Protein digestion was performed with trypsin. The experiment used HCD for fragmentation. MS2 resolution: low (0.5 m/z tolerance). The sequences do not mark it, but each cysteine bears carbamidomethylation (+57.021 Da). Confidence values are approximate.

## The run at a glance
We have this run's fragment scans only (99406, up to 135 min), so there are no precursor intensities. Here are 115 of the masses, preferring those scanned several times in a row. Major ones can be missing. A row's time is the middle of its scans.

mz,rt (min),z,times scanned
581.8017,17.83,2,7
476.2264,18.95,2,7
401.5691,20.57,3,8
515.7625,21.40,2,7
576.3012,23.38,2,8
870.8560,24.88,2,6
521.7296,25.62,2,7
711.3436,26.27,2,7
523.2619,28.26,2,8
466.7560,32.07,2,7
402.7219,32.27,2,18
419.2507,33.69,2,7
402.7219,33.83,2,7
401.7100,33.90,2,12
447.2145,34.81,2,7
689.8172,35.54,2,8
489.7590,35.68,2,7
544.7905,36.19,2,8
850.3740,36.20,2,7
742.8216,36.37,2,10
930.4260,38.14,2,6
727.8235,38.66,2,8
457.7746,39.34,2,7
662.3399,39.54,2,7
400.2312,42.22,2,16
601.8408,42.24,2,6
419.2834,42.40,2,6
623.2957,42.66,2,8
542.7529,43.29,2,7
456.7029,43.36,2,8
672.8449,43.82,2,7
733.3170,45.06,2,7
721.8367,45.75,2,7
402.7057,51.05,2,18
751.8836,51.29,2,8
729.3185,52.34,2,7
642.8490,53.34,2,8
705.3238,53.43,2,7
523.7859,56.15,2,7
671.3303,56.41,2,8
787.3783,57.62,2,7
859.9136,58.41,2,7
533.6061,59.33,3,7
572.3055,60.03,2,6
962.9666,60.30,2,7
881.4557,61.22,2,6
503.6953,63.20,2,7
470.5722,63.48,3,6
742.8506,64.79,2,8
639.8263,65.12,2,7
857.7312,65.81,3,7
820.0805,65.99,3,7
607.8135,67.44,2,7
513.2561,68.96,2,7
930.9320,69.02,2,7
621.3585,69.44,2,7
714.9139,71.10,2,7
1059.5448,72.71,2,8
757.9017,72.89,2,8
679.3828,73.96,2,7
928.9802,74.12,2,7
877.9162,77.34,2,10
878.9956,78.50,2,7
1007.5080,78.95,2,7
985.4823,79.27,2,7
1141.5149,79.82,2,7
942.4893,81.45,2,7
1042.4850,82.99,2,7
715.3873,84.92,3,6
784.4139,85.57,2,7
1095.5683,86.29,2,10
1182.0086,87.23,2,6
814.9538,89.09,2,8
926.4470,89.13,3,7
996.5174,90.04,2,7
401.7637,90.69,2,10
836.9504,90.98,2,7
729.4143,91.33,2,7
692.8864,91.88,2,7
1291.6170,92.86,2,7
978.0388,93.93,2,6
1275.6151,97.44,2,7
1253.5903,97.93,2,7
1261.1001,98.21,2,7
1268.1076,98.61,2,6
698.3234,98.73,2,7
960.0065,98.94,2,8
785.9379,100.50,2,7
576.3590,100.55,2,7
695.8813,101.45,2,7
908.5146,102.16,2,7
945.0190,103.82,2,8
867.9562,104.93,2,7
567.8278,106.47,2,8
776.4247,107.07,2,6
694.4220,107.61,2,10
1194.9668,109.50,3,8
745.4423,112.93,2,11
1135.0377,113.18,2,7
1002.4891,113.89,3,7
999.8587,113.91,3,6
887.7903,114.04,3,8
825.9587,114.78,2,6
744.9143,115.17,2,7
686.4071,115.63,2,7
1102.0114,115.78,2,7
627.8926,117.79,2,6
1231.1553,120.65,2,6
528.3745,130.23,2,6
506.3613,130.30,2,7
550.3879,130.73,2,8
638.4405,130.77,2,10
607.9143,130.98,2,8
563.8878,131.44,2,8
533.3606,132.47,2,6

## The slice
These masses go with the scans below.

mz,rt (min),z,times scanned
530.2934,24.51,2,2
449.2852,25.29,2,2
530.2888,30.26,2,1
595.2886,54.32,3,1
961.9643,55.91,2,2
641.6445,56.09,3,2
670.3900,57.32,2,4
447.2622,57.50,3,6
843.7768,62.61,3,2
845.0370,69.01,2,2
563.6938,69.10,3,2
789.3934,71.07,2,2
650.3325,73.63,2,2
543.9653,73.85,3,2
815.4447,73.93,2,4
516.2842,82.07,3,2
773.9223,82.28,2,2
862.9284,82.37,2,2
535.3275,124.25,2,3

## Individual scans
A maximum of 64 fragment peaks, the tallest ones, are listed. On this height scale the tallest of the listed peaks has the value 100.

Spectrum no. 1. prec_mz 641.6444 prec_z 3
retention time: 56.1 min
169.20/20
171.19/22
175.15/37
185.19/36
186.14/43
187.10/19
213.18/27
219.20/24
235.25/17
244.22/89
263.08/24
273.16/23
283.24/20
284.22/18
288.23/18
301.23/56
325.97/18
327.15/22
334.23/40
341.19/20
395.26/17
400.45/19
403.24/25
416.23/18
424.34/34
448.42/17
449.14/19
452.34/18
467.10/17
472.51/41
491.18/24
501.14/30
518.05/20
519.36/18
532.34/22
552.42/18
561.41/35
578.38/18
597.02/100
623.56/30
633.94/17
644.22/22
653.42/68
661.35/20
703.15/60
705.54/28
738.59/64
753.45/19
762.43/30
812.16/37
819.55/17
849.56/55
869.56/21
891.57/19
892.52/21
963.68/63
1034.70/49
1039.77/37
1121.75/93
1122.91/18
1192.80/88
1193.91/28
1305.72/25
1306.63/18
Match: GGADFAVLASANSTENKDR [99%]
Annotated peaks:
mz,ion
597.02,y11++
1121.75,y10+
1192.80,y11+
653.42,y12++
738.59,y14++
963.68,y8+
703.15,y13++
301.23,b4+
849.56,y7+
1034.70,y9+
186.14,b3+
175.15,y1+
812.16,y15++
561.41,y10++
762.43,y6+
1193.91,y11+ isotope
1305.72,y12+
273.16,y2-NH3+ or a4+
532.34,y4+
869.56,y16++
518.05,y9++
283.24,b4-H2O+
661.35,y5+
400.45,y3-H2O+
753.45,b16++
1122.91,y10+ isotope
1306.63,y12+ isotope
519.36,b6+
552.42,y10-H2O++
448.42,b5+

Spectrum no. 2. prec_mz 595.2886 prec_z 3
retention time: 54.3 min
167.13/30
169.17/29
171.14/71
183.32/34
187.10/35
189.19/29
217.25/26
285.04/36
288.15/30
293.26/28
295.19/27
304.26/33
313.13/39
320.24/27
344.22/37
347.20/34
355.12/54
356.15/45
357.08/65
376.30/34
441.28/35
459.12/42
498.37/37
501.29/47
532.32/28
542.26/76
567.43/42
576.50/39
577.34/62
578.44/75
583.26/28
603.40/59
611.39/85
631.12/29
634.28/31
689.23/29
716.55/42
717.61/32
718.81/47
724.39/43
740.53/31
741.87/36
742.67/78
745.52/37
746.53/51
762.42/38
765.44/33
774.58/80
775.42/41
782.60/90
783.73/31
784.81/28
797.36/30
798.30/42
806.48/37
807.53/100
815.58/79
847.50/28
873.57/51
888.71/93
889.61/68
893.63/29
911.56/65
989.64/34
Match: SSEHGIYVEGFTTQTK [99%]
Annotated peaks:
mz,ion
782.60,y7+
611.39,b6+
578.44,y5+
911.56,y8+
873.57,b8+
498.37,b5+
441.28,b4+
376.30,y3+
304.26,b3+
783.73,y7+ isotope

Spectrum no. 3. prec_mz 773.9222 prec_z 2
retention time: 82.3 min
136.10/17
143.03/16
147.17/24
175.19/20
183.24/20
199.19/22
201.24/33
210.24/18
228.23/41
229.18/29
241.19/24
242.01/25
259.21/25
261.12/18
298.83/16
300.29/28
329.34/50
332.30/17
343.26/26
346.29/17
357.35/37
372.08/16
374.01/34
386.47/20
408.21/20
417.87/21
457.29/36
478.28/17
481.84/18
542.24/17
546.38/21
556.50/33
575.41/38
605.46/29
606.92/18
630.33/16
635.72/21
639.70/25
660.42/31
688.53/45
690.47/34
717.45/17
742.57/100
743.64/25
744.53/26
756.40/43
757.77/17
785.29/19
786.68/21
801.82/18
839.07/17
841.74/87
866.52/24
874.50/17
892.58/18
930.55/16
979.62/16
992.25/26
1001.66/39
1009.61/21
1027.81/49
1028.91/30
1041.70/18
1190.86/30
Match: GAVEYWVSVVKPGR [99%]
Annotated peaks:
mz,ion
742.57,y7+
841.74,y8+
329.34,y3+
1027.81,y9+
688.53,b6-H2O+
228.23,b3+
357.35,b4+
457.29,y4+
556.50,y5+
660.42,y11++
1028.91,y9+ isotope
1190.86,y10+
743.64,y7+ isotope
175.19,y1+
892.58,b8+
210.24,b3-H2O+
874.50,b8-H2O+
136.10,imm Y
372.08,y7++

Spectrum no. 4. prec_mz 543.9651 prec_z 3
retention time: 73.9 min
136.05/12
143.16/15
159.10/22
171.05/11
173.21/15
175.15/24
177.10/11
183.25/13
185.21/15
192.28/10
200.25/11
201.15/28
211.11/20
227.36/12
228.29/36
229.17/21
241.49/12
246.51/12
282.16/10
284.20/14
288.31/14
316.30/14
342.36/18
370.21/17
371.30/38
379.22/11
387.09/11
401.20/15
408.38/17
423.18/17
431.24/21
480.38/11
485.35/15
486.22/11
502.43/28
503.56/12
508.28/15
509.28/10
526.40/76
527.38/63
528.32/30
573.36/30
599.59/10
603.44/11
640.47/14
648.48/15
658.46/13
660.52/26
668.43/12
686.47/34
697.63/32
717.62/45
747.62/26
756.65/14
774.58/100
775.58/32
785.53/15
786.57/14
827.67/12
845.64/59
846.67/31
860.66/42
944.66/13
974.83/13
Match: SAVEEGIVAGGGTTLLR [99%]
Annotated peaks:
mz,ion
774.58,y8+
845.64,y9+
717.62,y7+
686.47,b7+
775.58,y8+ isotope
846.67,y9+ isotope
573.36,b6+
502.43,y4+
660.52,y6+
175.15,y1+
159.10,b2+
785.53,b8+
288.31,y2+
658.46,a7+
944.66,y10+
668.43,b7-H2O+
503.56,y4+ isotope
603.44,y5+

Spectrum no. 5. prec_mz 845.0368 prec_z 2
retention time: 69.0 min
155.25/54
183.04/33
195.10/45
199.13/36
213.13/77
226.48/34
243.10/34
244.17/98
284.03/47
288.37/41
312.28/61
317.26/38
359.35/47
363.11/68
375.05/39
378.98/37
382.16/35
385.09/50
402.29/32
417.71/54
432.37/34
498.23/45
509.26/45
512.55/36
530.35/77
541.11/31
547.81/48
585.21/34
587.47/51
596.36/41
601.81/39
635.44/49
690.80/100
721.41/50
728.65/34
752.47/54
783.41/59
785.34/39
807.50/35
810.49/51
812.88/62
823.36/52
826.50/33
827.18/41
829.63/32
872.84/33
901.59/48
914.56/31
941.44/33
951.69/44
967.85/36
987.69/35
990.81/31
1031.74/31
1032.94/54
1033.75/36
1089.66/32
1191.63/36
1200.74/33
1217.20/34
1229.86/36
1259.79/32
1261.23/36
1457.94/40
Match: LVVLTVNKPAPLTVPK [60%]
Annotated peaks:
mz,ion
244.17,y2+
213.13,b2+
312.28,b3+
721.41,b7-H2O+
195.10,b2-H2O+

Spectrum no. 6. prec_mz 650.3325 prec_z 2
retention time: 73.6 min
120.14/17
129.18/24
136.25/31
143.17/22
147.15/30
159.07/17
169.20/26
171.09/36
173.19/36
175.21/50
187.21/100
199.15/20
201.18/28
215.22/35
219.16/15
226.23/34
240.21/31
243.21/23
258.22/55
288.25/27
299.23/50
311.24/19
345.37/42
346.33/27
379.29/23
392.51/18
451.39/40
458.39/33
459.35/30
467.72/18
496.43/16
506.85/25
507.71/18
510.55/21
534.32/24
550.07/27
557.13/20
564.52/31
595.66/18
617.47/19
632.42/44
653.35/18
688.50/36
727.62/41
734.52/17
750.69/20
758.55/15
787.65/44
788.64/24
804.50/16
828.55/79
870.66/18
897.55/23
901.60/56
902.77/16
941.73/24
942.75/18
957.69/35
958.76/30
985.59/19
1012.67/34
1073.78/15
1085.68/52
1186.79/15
Match: DVQETYLYIR [99%]
Annotated peaks:
mz,ion
187.21,a2+
828.55,y6+
1085.68,y8+
175.21,y1+
727.62,y5+
451.39,y3+
215.22,b2+
957.69,y7+
1012.67,b8+
564.52,y4+
136.25,imm Y
288.25,y2+

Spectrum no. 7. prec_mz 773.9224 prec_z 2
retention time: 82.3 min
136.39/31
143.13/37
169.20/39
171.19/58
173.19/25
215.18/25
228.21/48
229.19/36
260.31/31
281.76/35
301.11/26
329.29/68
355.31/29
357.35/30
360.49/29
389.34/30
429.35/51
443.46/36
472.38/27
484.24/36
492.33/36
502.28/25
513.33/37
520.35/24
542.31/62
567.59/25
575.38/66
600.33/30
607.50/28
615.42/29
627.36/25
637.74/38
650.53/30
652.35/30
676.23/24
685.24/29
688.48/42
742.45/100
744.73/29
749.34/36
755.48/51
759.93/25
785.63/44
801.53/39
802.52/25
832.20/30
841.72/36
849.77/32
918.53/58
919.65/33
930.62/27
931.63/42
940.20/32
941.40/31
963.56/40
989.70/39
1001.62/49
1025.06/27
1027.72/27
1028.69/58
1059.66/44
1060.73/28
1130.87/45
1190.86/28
The same precursor as scan 3 and at about the same time. Shared peaks include scan 3's b3+, b4+, y3+, y7+, y8+, y9+ and y10+.
Match: GAVEYWVSVVKPGR [90%]
Annotated peaks:
mz,ion
742.45,y7+
329.29,y3+
228.21,b3+
841.72,y8+
136.39,imm Y
357.35,b4+
1190.86,y10+
1027.72,y9+
215.18,y2-NH3+
502.28,b5-H2O+
520.35,b5+

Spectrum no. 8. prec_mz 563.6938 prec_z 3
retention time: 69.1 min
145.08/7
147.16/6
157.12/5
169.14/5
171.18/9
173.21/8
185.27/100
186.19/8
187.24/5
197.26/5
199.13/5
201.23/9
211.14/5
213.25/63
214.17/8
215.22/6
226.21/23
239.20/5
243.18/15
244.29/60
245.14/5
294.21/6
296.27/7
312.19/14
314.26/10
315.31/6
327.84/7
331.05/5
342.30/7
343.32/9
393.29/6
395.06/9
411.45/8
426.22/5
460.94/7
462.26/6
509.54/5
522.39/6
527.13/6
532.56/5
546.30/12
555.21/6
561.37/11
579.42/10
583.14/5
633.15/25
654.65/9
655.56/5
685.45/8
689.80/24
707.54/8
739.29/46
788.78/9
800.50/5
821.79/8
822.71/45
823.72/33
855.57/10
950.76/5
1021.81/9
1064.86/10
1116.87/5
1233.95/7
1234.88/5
Match: LVVLTVNKPAPLTVPK [99%]
Annotated peaks:
mz,ion
185.27,a2+
213.25,b2+
244.29,y2+
739.29,y14++
822.71,y8+
633.15,y12++
689.80,y13++
226.21,y2-H2O+
312.19,b3+
1064.86,y10+
343.32,y3+
788.78,y15++
654.65,y6+
707.54,y7-H2O+
327.84,y6++
147.16,y1+
950.76,y9+

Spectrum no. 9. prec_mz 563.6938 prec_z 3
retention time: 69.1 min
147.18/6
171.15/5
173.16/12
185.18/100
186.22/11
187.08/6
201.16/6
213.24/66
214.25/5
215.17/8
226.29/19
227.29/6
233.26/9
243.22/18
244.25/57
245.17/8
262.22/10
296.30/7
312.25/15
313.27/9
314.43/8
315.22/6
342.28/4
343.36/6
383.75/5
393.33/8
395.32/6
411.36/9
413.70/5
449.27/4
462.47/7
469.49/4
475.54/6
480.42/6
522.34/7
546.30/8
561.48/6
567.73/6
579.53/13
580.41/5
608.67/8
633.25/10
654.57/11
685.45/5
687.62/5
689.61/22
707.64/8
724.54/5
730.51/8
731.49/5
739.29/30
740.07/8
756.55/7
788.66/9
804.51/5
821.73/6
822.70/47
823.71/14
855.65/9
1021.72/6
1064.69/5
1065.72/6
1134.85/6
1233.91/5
The same precursor as scan 8 and at about the same time. Shared peaks include scan 8's y3+, y6+, y8+, y10+, y12++, y13++, y14++ and y15++.
Match: LVVLTVNKPAPLTVPK [99%]
Annotated peaks:
mz,ion
185.18,a2+
213.24,b2+
244.25,y2+
822.70,y8+
739.29,y14++
689.61,y13++
226.29,y2-H2O+
312.25,b3+
823.71,y8+ isotope
654.57,y6+
633.25,y12++
788.66,y15++
707.64,y7-H2O+
147.18,y1+
343.36,y3+
1064.69,y10+

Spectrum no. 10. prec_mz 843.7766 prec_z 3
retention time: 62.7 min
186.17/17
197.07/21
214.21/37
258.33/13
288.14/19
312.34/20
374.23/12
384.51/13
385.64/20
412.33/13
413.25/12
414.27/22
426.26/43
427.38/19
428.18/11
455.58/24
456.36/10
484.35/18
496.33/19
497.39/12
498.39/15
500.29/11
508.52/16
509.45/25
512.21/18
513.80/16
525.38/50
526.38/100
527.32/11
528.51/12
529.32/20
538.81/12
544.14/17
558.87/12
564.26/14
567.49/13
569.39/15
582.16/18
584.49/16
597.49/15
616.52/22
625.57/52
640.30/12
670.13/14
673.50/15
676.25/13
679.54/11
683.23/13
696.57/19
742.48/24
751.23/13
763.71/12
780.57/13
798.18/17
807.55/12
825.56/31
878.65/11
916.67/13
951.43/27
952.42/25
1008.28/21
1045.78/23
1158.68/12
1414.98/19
Match: VNSDVLTVSTVN(deam)SQDQVTQKPLR [45%] / VNSDVLTVSTVNSQDQ(deam)VTQKPLR [20%] / VNSDVLTVSTVNSQ(deam)DQVTQKPLR [20%]
Annotated peaks (best match):
mz,ion
214.21,b2+
742.48,y6+
197.07,b2-NH3+
1008.28,y18++
1414.98,y12+
288.14,y2+
496.33,y4-NH3+
186.17,a2+
498.39,b5-NH3+
1158.68,y21++

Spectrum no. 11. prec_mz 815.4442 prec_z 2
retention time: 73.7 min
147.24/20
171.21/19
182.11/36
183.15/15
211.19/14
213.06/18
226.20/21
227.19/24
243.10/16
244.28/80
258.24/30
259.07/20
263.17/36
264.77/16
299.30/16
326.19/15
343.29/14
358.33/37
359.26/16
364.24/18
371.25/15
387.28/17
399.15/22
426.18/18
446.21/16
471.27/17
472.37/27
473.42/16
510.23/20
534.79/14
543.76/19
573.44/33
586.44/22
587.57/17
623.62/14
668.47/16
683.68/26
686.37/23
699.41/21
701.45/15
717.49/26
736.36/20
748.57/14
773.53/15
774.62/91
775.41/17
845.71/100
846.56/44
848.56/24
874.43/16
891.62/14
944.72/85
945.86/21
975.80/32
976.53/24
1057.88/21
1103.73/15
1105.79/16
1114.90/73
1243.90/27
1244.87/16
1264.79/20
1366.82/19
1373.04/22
The same neutral mass as scan 4, at another charge and at about the same time. The peaks in common include scan 4's b6+, b7+, y7+, y8+, y9+ and y10+.
Match: SAVEEGIVAGGGTTLLR [99%]
Annotated peaks:
mz,ion
845.71,y9+
774.62,y8+
944.72,y10+
1114.90,y12+
846.56,y9+ isotope
573.44,b6+
258.24,b3+
1243.90,y13+
717.49,y7+
686.37,b7+
1373.04,y14+
586.44,y5-NH3+
1057.88,y11+
945.86,y10+ isotope
387.28,b4+
1244.87,y13+ isotope
668.47,b7-H2O+

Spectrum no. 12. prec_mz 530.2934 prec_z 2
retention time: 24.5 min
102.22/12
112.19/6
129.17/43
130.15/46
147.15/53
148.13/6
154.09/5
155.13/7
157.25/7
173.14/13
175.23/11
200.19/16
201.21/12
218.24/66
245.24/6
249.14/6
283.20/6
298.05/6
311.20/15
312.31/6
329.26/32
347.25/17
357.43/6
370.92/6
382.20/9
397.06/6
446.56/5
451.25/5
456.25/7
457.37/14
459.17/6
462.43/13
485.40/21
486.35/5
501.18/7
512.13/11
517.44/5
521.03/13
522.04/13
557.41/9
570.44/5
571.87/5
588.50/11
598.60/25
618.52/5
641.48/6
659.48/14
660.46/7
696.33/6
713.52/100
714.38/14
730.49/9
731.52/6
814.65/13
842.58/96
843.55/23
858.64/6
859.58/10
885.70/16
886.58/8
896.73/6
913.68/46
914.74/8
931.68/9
Match: QAEKLANSAK [90%] / RSQILDEAK [5%]
Annotated peaks (best match):
mz,ion
842.58,b8+
218.24,y2+
147.15,y1+
913.68,b9+
130.15,y1-NH3+
129.17,y1-H2O+
329.26,b3+
200.19,b2+
311.20,b3-H2O+
457.37,b4+
931.68,y9+
914.74,b9+ isotope
641.48,b6+
570.44,b5+

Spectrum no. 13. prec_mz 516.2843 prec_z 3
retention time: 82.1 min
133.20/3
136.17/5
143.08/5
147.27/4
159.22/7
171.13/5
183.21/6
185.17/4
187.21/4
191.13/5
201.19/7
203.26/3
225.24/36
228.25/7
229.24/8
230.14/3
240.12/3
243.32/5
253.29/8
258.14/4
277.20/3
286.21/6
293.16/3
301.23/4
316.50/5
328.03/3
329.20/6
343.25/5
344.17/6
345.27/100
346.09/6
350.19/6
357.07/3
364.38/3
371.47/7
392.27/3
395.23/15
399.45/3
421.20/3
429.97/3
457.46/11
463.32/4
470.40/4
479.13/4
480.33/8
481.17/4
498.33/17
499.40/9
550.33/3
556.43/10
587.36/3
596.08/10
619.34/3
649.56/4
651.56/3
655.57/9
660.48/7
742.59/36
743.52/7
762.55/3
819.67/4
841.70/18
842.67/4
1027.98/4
The same neutral mass as scan 7, at another charge and at about the same time. The peaks in common include that scan's b3+, y7+ and y8+.
Match: GAVEYWVSVVKPGR [99%]
Annotated peaks:
mz,ion
742.59,y7+
841.70,y8+
457.46,y4+
556.43,y5+
596.08,y10++
655.57,y6+
660.48,y11++
743.52,y7+ isotope
228.25,b3+
159.22,imm W
136.17,imm Y
842.67,y8+ isotope

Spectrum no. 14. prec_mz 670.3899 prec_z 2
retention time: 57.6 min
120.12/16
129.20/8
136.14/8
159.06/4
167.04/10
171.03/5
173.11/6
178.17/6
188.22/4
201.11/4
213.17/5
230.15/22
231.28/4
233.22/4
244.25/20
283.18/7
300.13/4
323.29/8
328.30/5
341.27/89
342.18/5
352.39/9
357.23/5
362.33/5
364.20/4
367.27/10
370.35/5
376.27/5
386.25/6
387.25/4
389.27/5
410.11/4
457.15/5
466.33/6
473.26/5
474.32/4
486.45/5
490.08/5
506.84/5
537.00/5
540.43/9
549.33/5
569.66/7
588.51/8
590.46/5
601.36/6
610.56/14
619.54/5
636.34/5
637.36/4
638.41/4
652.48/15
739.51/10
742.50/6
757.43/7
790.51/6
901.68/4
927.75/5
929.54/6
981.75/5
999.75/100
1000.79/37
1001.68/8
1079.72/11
Match: LFTVLRPGDPPK [90%]
Annotated peaks:
mz,ion
999.75,b9+
341.27,y3+
1000.79,b9+ isotope
244.25,y2+
120.12,imm F
610.56,y6+
1079.72,y10+
540.43,y10++
129.20,y1-H2O+
323.29,y3-H2O+
362.33,b3+
233.22,a2+

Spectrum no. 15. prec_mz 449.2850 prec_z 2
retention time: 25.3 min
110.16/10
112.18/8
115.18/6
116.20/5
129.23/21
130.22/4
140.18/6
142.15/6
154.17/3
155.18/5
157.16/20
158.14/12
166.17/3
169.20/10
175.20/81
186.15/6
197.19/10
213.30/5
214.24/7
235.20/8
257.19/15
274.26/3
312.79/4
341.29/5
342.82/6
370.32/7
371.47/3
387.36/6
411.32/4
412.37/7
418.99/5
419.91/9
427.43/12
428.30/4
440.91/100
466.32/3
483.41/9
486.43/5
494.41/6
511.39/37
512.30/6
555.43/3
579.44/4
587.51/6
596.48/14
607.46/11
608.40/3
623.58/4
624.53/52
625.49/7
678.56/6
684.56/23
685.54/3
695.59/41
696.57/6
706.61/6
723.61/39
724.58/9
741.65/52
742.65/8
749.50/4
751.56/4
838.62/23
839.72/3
Match: RGPTVLVR [99%]
Annotated peaks:
mz,ion
175.20,y1+
624.53,b6+
741.65,y7+
723.61,b7+
511.39,b5+
684.56,y6+
129.23,a1+
157.16,y1-H2O+
257.19,y2-NH3+
596.48,a6+
607.46,b6-NH3+
197.19,b2-NH3+
483.41,a5+
742.65,y7+ isotope
625.49,b6+ isotope
214.24,b2+
412.37,b4+
370.32,y3-NH3+
342.82,y6++
494.41,b5-NH3+
587.51,y5+
387.36,y3+
512.30,b5+ isotope
706.61,b7-NH3+
486.43,y4+
274.26,y2+
685.54,y6+ isotope
608.40,b6-NH3+ isotope

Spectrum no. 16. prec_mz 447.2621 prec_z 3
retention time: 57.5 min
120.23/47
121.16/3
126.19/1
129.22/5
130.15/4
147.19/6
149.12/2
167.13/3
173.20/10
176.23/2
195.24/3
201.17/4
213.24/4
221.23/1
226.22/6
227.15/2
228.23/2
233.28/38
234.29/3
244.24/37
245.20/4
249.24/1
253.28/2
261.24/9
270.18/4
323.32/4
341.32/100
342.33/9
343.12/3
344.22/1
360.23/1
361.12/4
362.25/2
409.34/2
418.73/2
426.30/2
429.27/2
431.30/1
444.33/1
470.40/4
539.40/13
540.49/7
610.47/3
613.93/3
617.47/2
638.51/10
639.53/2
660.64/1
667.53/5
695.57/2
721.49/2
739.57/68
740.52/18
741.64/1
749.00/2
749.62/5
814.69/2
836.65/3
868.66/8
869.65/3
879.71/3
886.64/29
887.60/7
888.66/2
Same neutral mass as scan 14, in a different charge state and at about the same time. The peaks in common include that scan's y2+, y3+ and y6+.
Match: LFTVLRPGDPPK [99%]
Annotated peaks:
mz,ion
341.32,y3+
120.23,imm F
233.28,a2+
244.24,y2+
261.24,b2+
226.22,y2-H2O+
147.19,y1+
879.71,y8+
613.93,y11++
610.47,y6+

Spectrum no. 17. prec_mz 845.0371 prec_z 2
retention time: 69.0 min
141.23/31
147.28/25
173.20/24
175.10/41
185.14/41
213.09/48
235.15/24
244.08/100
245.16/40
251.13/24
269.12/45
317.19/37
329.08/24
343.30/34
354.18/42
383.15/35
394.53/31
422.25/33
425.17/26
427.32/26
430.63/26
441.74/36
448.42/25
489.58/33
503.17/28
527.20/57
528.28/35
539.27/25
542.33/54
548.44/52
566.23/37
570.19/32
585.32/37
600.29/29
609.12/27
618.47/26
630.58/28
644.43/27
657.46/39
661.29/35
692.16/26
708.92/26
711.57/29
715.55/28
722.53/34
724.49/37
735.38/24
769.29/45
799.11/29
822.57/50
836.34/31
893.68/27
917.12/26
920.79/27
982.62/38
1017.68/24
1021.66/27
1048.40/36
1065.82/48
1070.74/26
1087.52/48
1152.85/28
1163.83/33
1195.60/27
The same neutral mass as scan 8, at another charge and at about the same time. Recurring here: scan 8's b2+, y1+, y2+, y3+ and y8+.
Match: LVVLTVNKPAPLTVPK [90%]
Annotated peaks:
mz,ion
244.08,y2+
822.57,y8+
213.09,b2+
185.14,a2+
343.30,y3+
1163.83,y11+
836.34,prec-H2O++
711.57,a7+
425.17,b4+
427.32,y4-NH3+
147.28,y1+
539.27,y5-H2O+
1017.68,b10-H2O+

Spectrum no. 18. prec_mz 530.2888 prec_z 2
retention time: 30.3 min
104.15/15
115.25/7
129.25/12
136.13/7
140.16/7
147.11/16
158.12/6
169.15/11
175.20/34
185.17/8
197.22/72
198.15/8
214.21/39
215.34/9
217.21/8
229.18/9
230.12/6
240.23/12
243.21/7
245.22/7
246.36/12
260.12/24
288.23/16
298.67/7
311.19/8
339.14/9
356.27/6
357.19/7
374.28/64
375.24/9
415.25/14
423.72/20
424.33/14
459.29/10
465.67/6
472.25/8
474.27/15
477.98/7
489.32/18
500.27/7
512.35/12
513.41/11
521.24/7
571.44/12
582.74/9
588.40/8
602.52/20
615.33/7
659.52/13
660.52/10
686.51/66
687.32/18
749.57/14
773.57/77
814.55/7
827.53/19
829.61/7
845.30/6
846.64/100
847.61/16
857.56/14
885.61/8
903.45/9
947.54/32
Match: GRPFIDQAR [99%]
Annotated peaks:
mz,ion
846.64,y7+
197.22,b2-NH3+
686.51,b6+
374.28,y3+
214.21,b2+
175.20,y1+
602.52,y5+
489.32,y4+
687.32,b6+ isotope
847.61,y7+ isotope
749.57,y6+
857.56,a8+
571.44,b5+
246.36,y2+
229.18,y2-NH3+
375.24,y3+ isotope
885.61,b8+
472.25,y4-NH3+
311.19,b3+
814.55,b7+
245.22,y4++
357.19,y3-NH3+
829.61,y7-NH3+
356.27,y3-H2O+
158.12,y1-NH3+

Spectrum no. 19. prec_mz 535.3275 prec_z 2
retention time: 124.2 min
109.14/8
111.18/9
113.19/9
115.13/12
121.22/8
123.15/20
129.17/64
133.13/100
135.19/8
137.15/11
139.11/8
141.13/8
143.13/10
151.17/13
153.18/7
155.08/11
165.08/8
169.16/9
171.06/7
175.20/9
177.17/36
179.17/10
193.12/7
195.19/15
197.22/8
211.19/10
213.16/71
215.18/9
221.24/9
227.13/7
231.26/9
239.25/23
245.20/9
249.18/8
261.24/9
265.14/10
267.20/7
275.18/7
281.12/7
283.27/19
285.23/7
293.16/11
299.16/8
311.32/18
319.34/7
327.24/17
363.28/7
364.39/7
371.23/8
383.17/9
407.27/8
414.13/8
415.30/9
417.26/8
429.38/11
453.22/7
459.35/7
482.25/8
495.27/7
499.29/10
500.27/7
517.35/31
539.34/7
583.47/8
Match: no reliable match

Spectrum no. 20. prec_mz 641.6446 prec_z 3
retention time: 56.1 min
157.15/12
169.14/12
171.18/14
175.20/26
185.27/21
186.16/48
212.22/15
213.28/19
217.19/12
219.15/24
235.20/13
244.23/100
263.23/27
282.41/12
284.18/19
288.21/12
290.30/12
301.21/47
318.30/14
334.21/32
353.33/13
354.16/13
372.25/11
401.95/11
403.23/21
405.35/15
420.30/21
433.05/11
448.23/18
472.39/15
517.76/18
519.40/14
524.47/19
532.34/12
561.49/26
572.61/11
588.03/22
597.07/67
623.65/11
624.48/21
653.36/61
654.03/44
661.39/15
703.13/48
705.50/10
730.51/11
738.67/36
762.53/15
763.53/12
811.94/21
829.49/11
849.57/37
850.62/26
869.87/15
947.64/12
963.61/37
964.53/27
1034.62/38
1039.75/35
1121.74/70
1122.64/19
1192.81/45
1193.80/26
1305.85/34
Same precursor as scan 1 and at about the same time. Shared peaks include that scan's y11+, y11++, y12+, y12++, y13++, y14++, y15++ and y16++.
Match: GGADFAVLASANSTENKDR [99%]
Annotated peaks:
mz,ion
1121.74,y10+
597.07,y11++
653.36,y12++
703.13,y13++
186.16,b3+
301.21,b4+
1192.81,y11+
1034.62,y9+
963.61,y8+
849.57,y7+
738.67,y14++
1305.85,y12+
964.53,y8+ isotope
561.49,y10++
1193.80,y11+ isotope
175.20,y1+
588.03,y11-H2O++
420.30,a5+
811.94,y15++
1122.64,y10+ isotope
517.76,y9++
448.23,b5+
762.53,y6+
661.39,y5+
869.87,y16++
519.40,b6+
532.34,y4+
290.30,y2+
572.61,b13-H2O++
401.95,b9++

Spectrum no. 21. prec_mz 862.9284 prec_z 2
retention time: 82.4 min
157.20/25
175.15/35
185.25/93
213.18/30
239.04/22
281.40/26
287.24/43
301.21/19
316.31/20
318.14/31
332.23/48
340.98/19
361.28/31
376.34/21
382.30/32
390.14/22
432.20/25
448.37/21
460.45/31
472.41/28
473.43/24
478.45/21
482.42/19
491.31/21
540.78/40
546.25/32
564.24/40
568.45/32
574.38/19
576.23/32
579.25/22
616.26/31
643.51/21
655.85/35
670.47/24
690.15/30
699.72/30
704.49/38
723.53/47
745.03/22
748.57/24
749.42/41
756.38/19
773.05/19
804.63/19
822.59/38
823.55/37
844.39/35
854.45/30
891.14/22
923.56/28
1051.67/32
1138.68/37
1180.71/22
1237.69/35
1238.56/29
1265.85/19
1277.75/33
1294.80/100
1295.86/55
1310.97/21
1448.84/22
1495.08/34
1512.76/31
Match: ALFVGGEQTVFGEDAGK [99%]
Annotated peaks:
mz,ion
1294.80,y13+
185.25,b2+
1295.86,y13+ isotope
332.23,b3+
723.53,y7+
822.59,y8+
1237.69,y12+
576.23,y6+
1051.67,y10+
460.45,a5+
1238.56,y12+ isotope
923.56,y9+
157.20,a2+
1180.71,y11+
390.14,y4+
804.63,y8-H2O+

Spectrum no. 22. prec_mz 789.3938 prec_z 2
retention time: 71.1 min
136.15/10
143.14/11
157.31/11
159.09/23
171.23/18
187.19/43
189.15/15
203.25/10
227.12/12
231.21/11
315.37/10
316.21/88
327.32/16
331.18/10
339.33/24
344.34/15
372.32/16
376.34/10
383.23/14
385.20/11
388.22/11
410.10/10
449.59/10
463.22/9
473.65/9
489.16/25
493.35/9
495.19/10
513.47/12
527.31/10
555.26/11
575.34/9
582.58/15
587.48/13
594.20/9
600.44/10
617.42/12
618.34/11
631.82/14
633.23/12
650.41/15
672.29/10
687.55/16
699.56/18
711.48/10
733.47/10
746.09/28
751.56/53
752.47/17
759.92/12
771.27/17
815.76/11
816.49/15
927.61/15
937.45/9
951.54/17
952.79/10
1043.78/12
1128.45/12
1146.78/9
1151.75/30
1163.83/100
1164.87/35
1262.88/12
Match: DAEVPATGFNLTGTGK [35%]
Annotated peaks:
mz,ion
1163.83,y12+
316.21,b3+
187.19,b2+
1164.87,y12+ isotope
159.09,a2+
582.58,y12++
344.34,y4-H2O+
1262.88,y13+
555.26,a6+
463.22,y5+

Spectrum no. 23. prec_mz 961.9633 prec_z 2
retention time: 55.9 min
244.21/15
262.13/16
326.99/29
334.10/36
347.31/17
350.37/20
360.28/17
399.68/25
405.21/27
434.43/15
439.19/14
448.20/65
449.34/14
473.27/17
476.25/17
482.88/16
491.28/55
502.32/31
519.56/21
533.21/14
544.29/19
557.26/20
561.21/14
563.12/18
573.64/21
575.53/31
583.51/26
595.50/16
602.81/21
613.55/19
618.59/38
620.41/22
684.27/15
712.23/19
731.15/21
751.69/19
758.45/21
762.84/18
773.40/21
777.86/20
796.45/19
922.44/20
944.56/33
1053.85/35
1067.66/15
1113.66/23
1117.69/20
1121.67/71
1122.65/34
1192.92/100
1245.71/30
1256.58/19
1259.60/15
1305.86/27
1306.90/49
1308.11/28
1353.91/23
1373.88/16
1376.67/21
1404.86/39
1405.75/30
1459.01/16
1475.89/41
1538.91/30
Same neutral mass as scan 20, at another charge and at about the same time. Shared peaks include that scan's b5+, b6+, y10+, y11+ and y12+.
Match: GGADFAVLASANSTENKDR [90%]
Annotated peaks:
mz,ion
1192.92,y11+
1121.67,y10+
448.20,b5+
491.28,a6+
1475.89,y14+
1404.86,y13+
618.59,b7+
1122.65,y10+ isotope
1405.75,y13+ isotope
1245.71,b14-NH3+
1305.86,y12+
519.56,b6+
1373.88,b15-H2O+
449.34,b5+ isotope

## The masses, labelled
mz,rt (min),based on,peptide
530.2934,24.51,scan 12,QAEKLANSAK
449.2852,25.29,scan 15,RGPTVLVR
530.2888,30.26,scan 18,GRPFIDQAR
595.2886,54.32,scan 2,SSEHGIYVEGFTTQTK
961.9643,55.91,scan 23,GGADFAVLASANSTENKDR
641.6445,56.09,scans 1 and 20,GGADFAVLASANSTENKDR
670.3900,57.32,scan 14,LFTVLRPGDPPK
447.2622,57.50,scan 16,LFTVLRPGDPPK
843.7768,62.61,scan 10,VNSDVLTVSTVN(deam)SQDQVTQKPLR (site uncertain)
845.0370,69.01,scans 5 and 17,LVVLTVNKPAPLTVPK
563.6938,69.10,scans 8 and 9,LVVLTVNKPAPLTVPK
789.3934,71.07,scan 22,DAEVPATGFNLTGTGK (only a guess)
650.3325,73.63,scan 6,DVQETYLYIR
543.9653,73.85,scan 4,SAVEEGIVAGGGTTLLR
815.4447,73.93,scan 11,SAVEEGIVAGGGTTLLR
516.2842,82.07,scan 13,GAVEYWVSVVKPGR
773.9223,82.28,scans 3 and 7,GAVEYWVSVVKPGR
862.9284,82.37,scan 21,ALFVGGEQTVFGEDAGK
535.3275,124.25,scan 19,unlabelled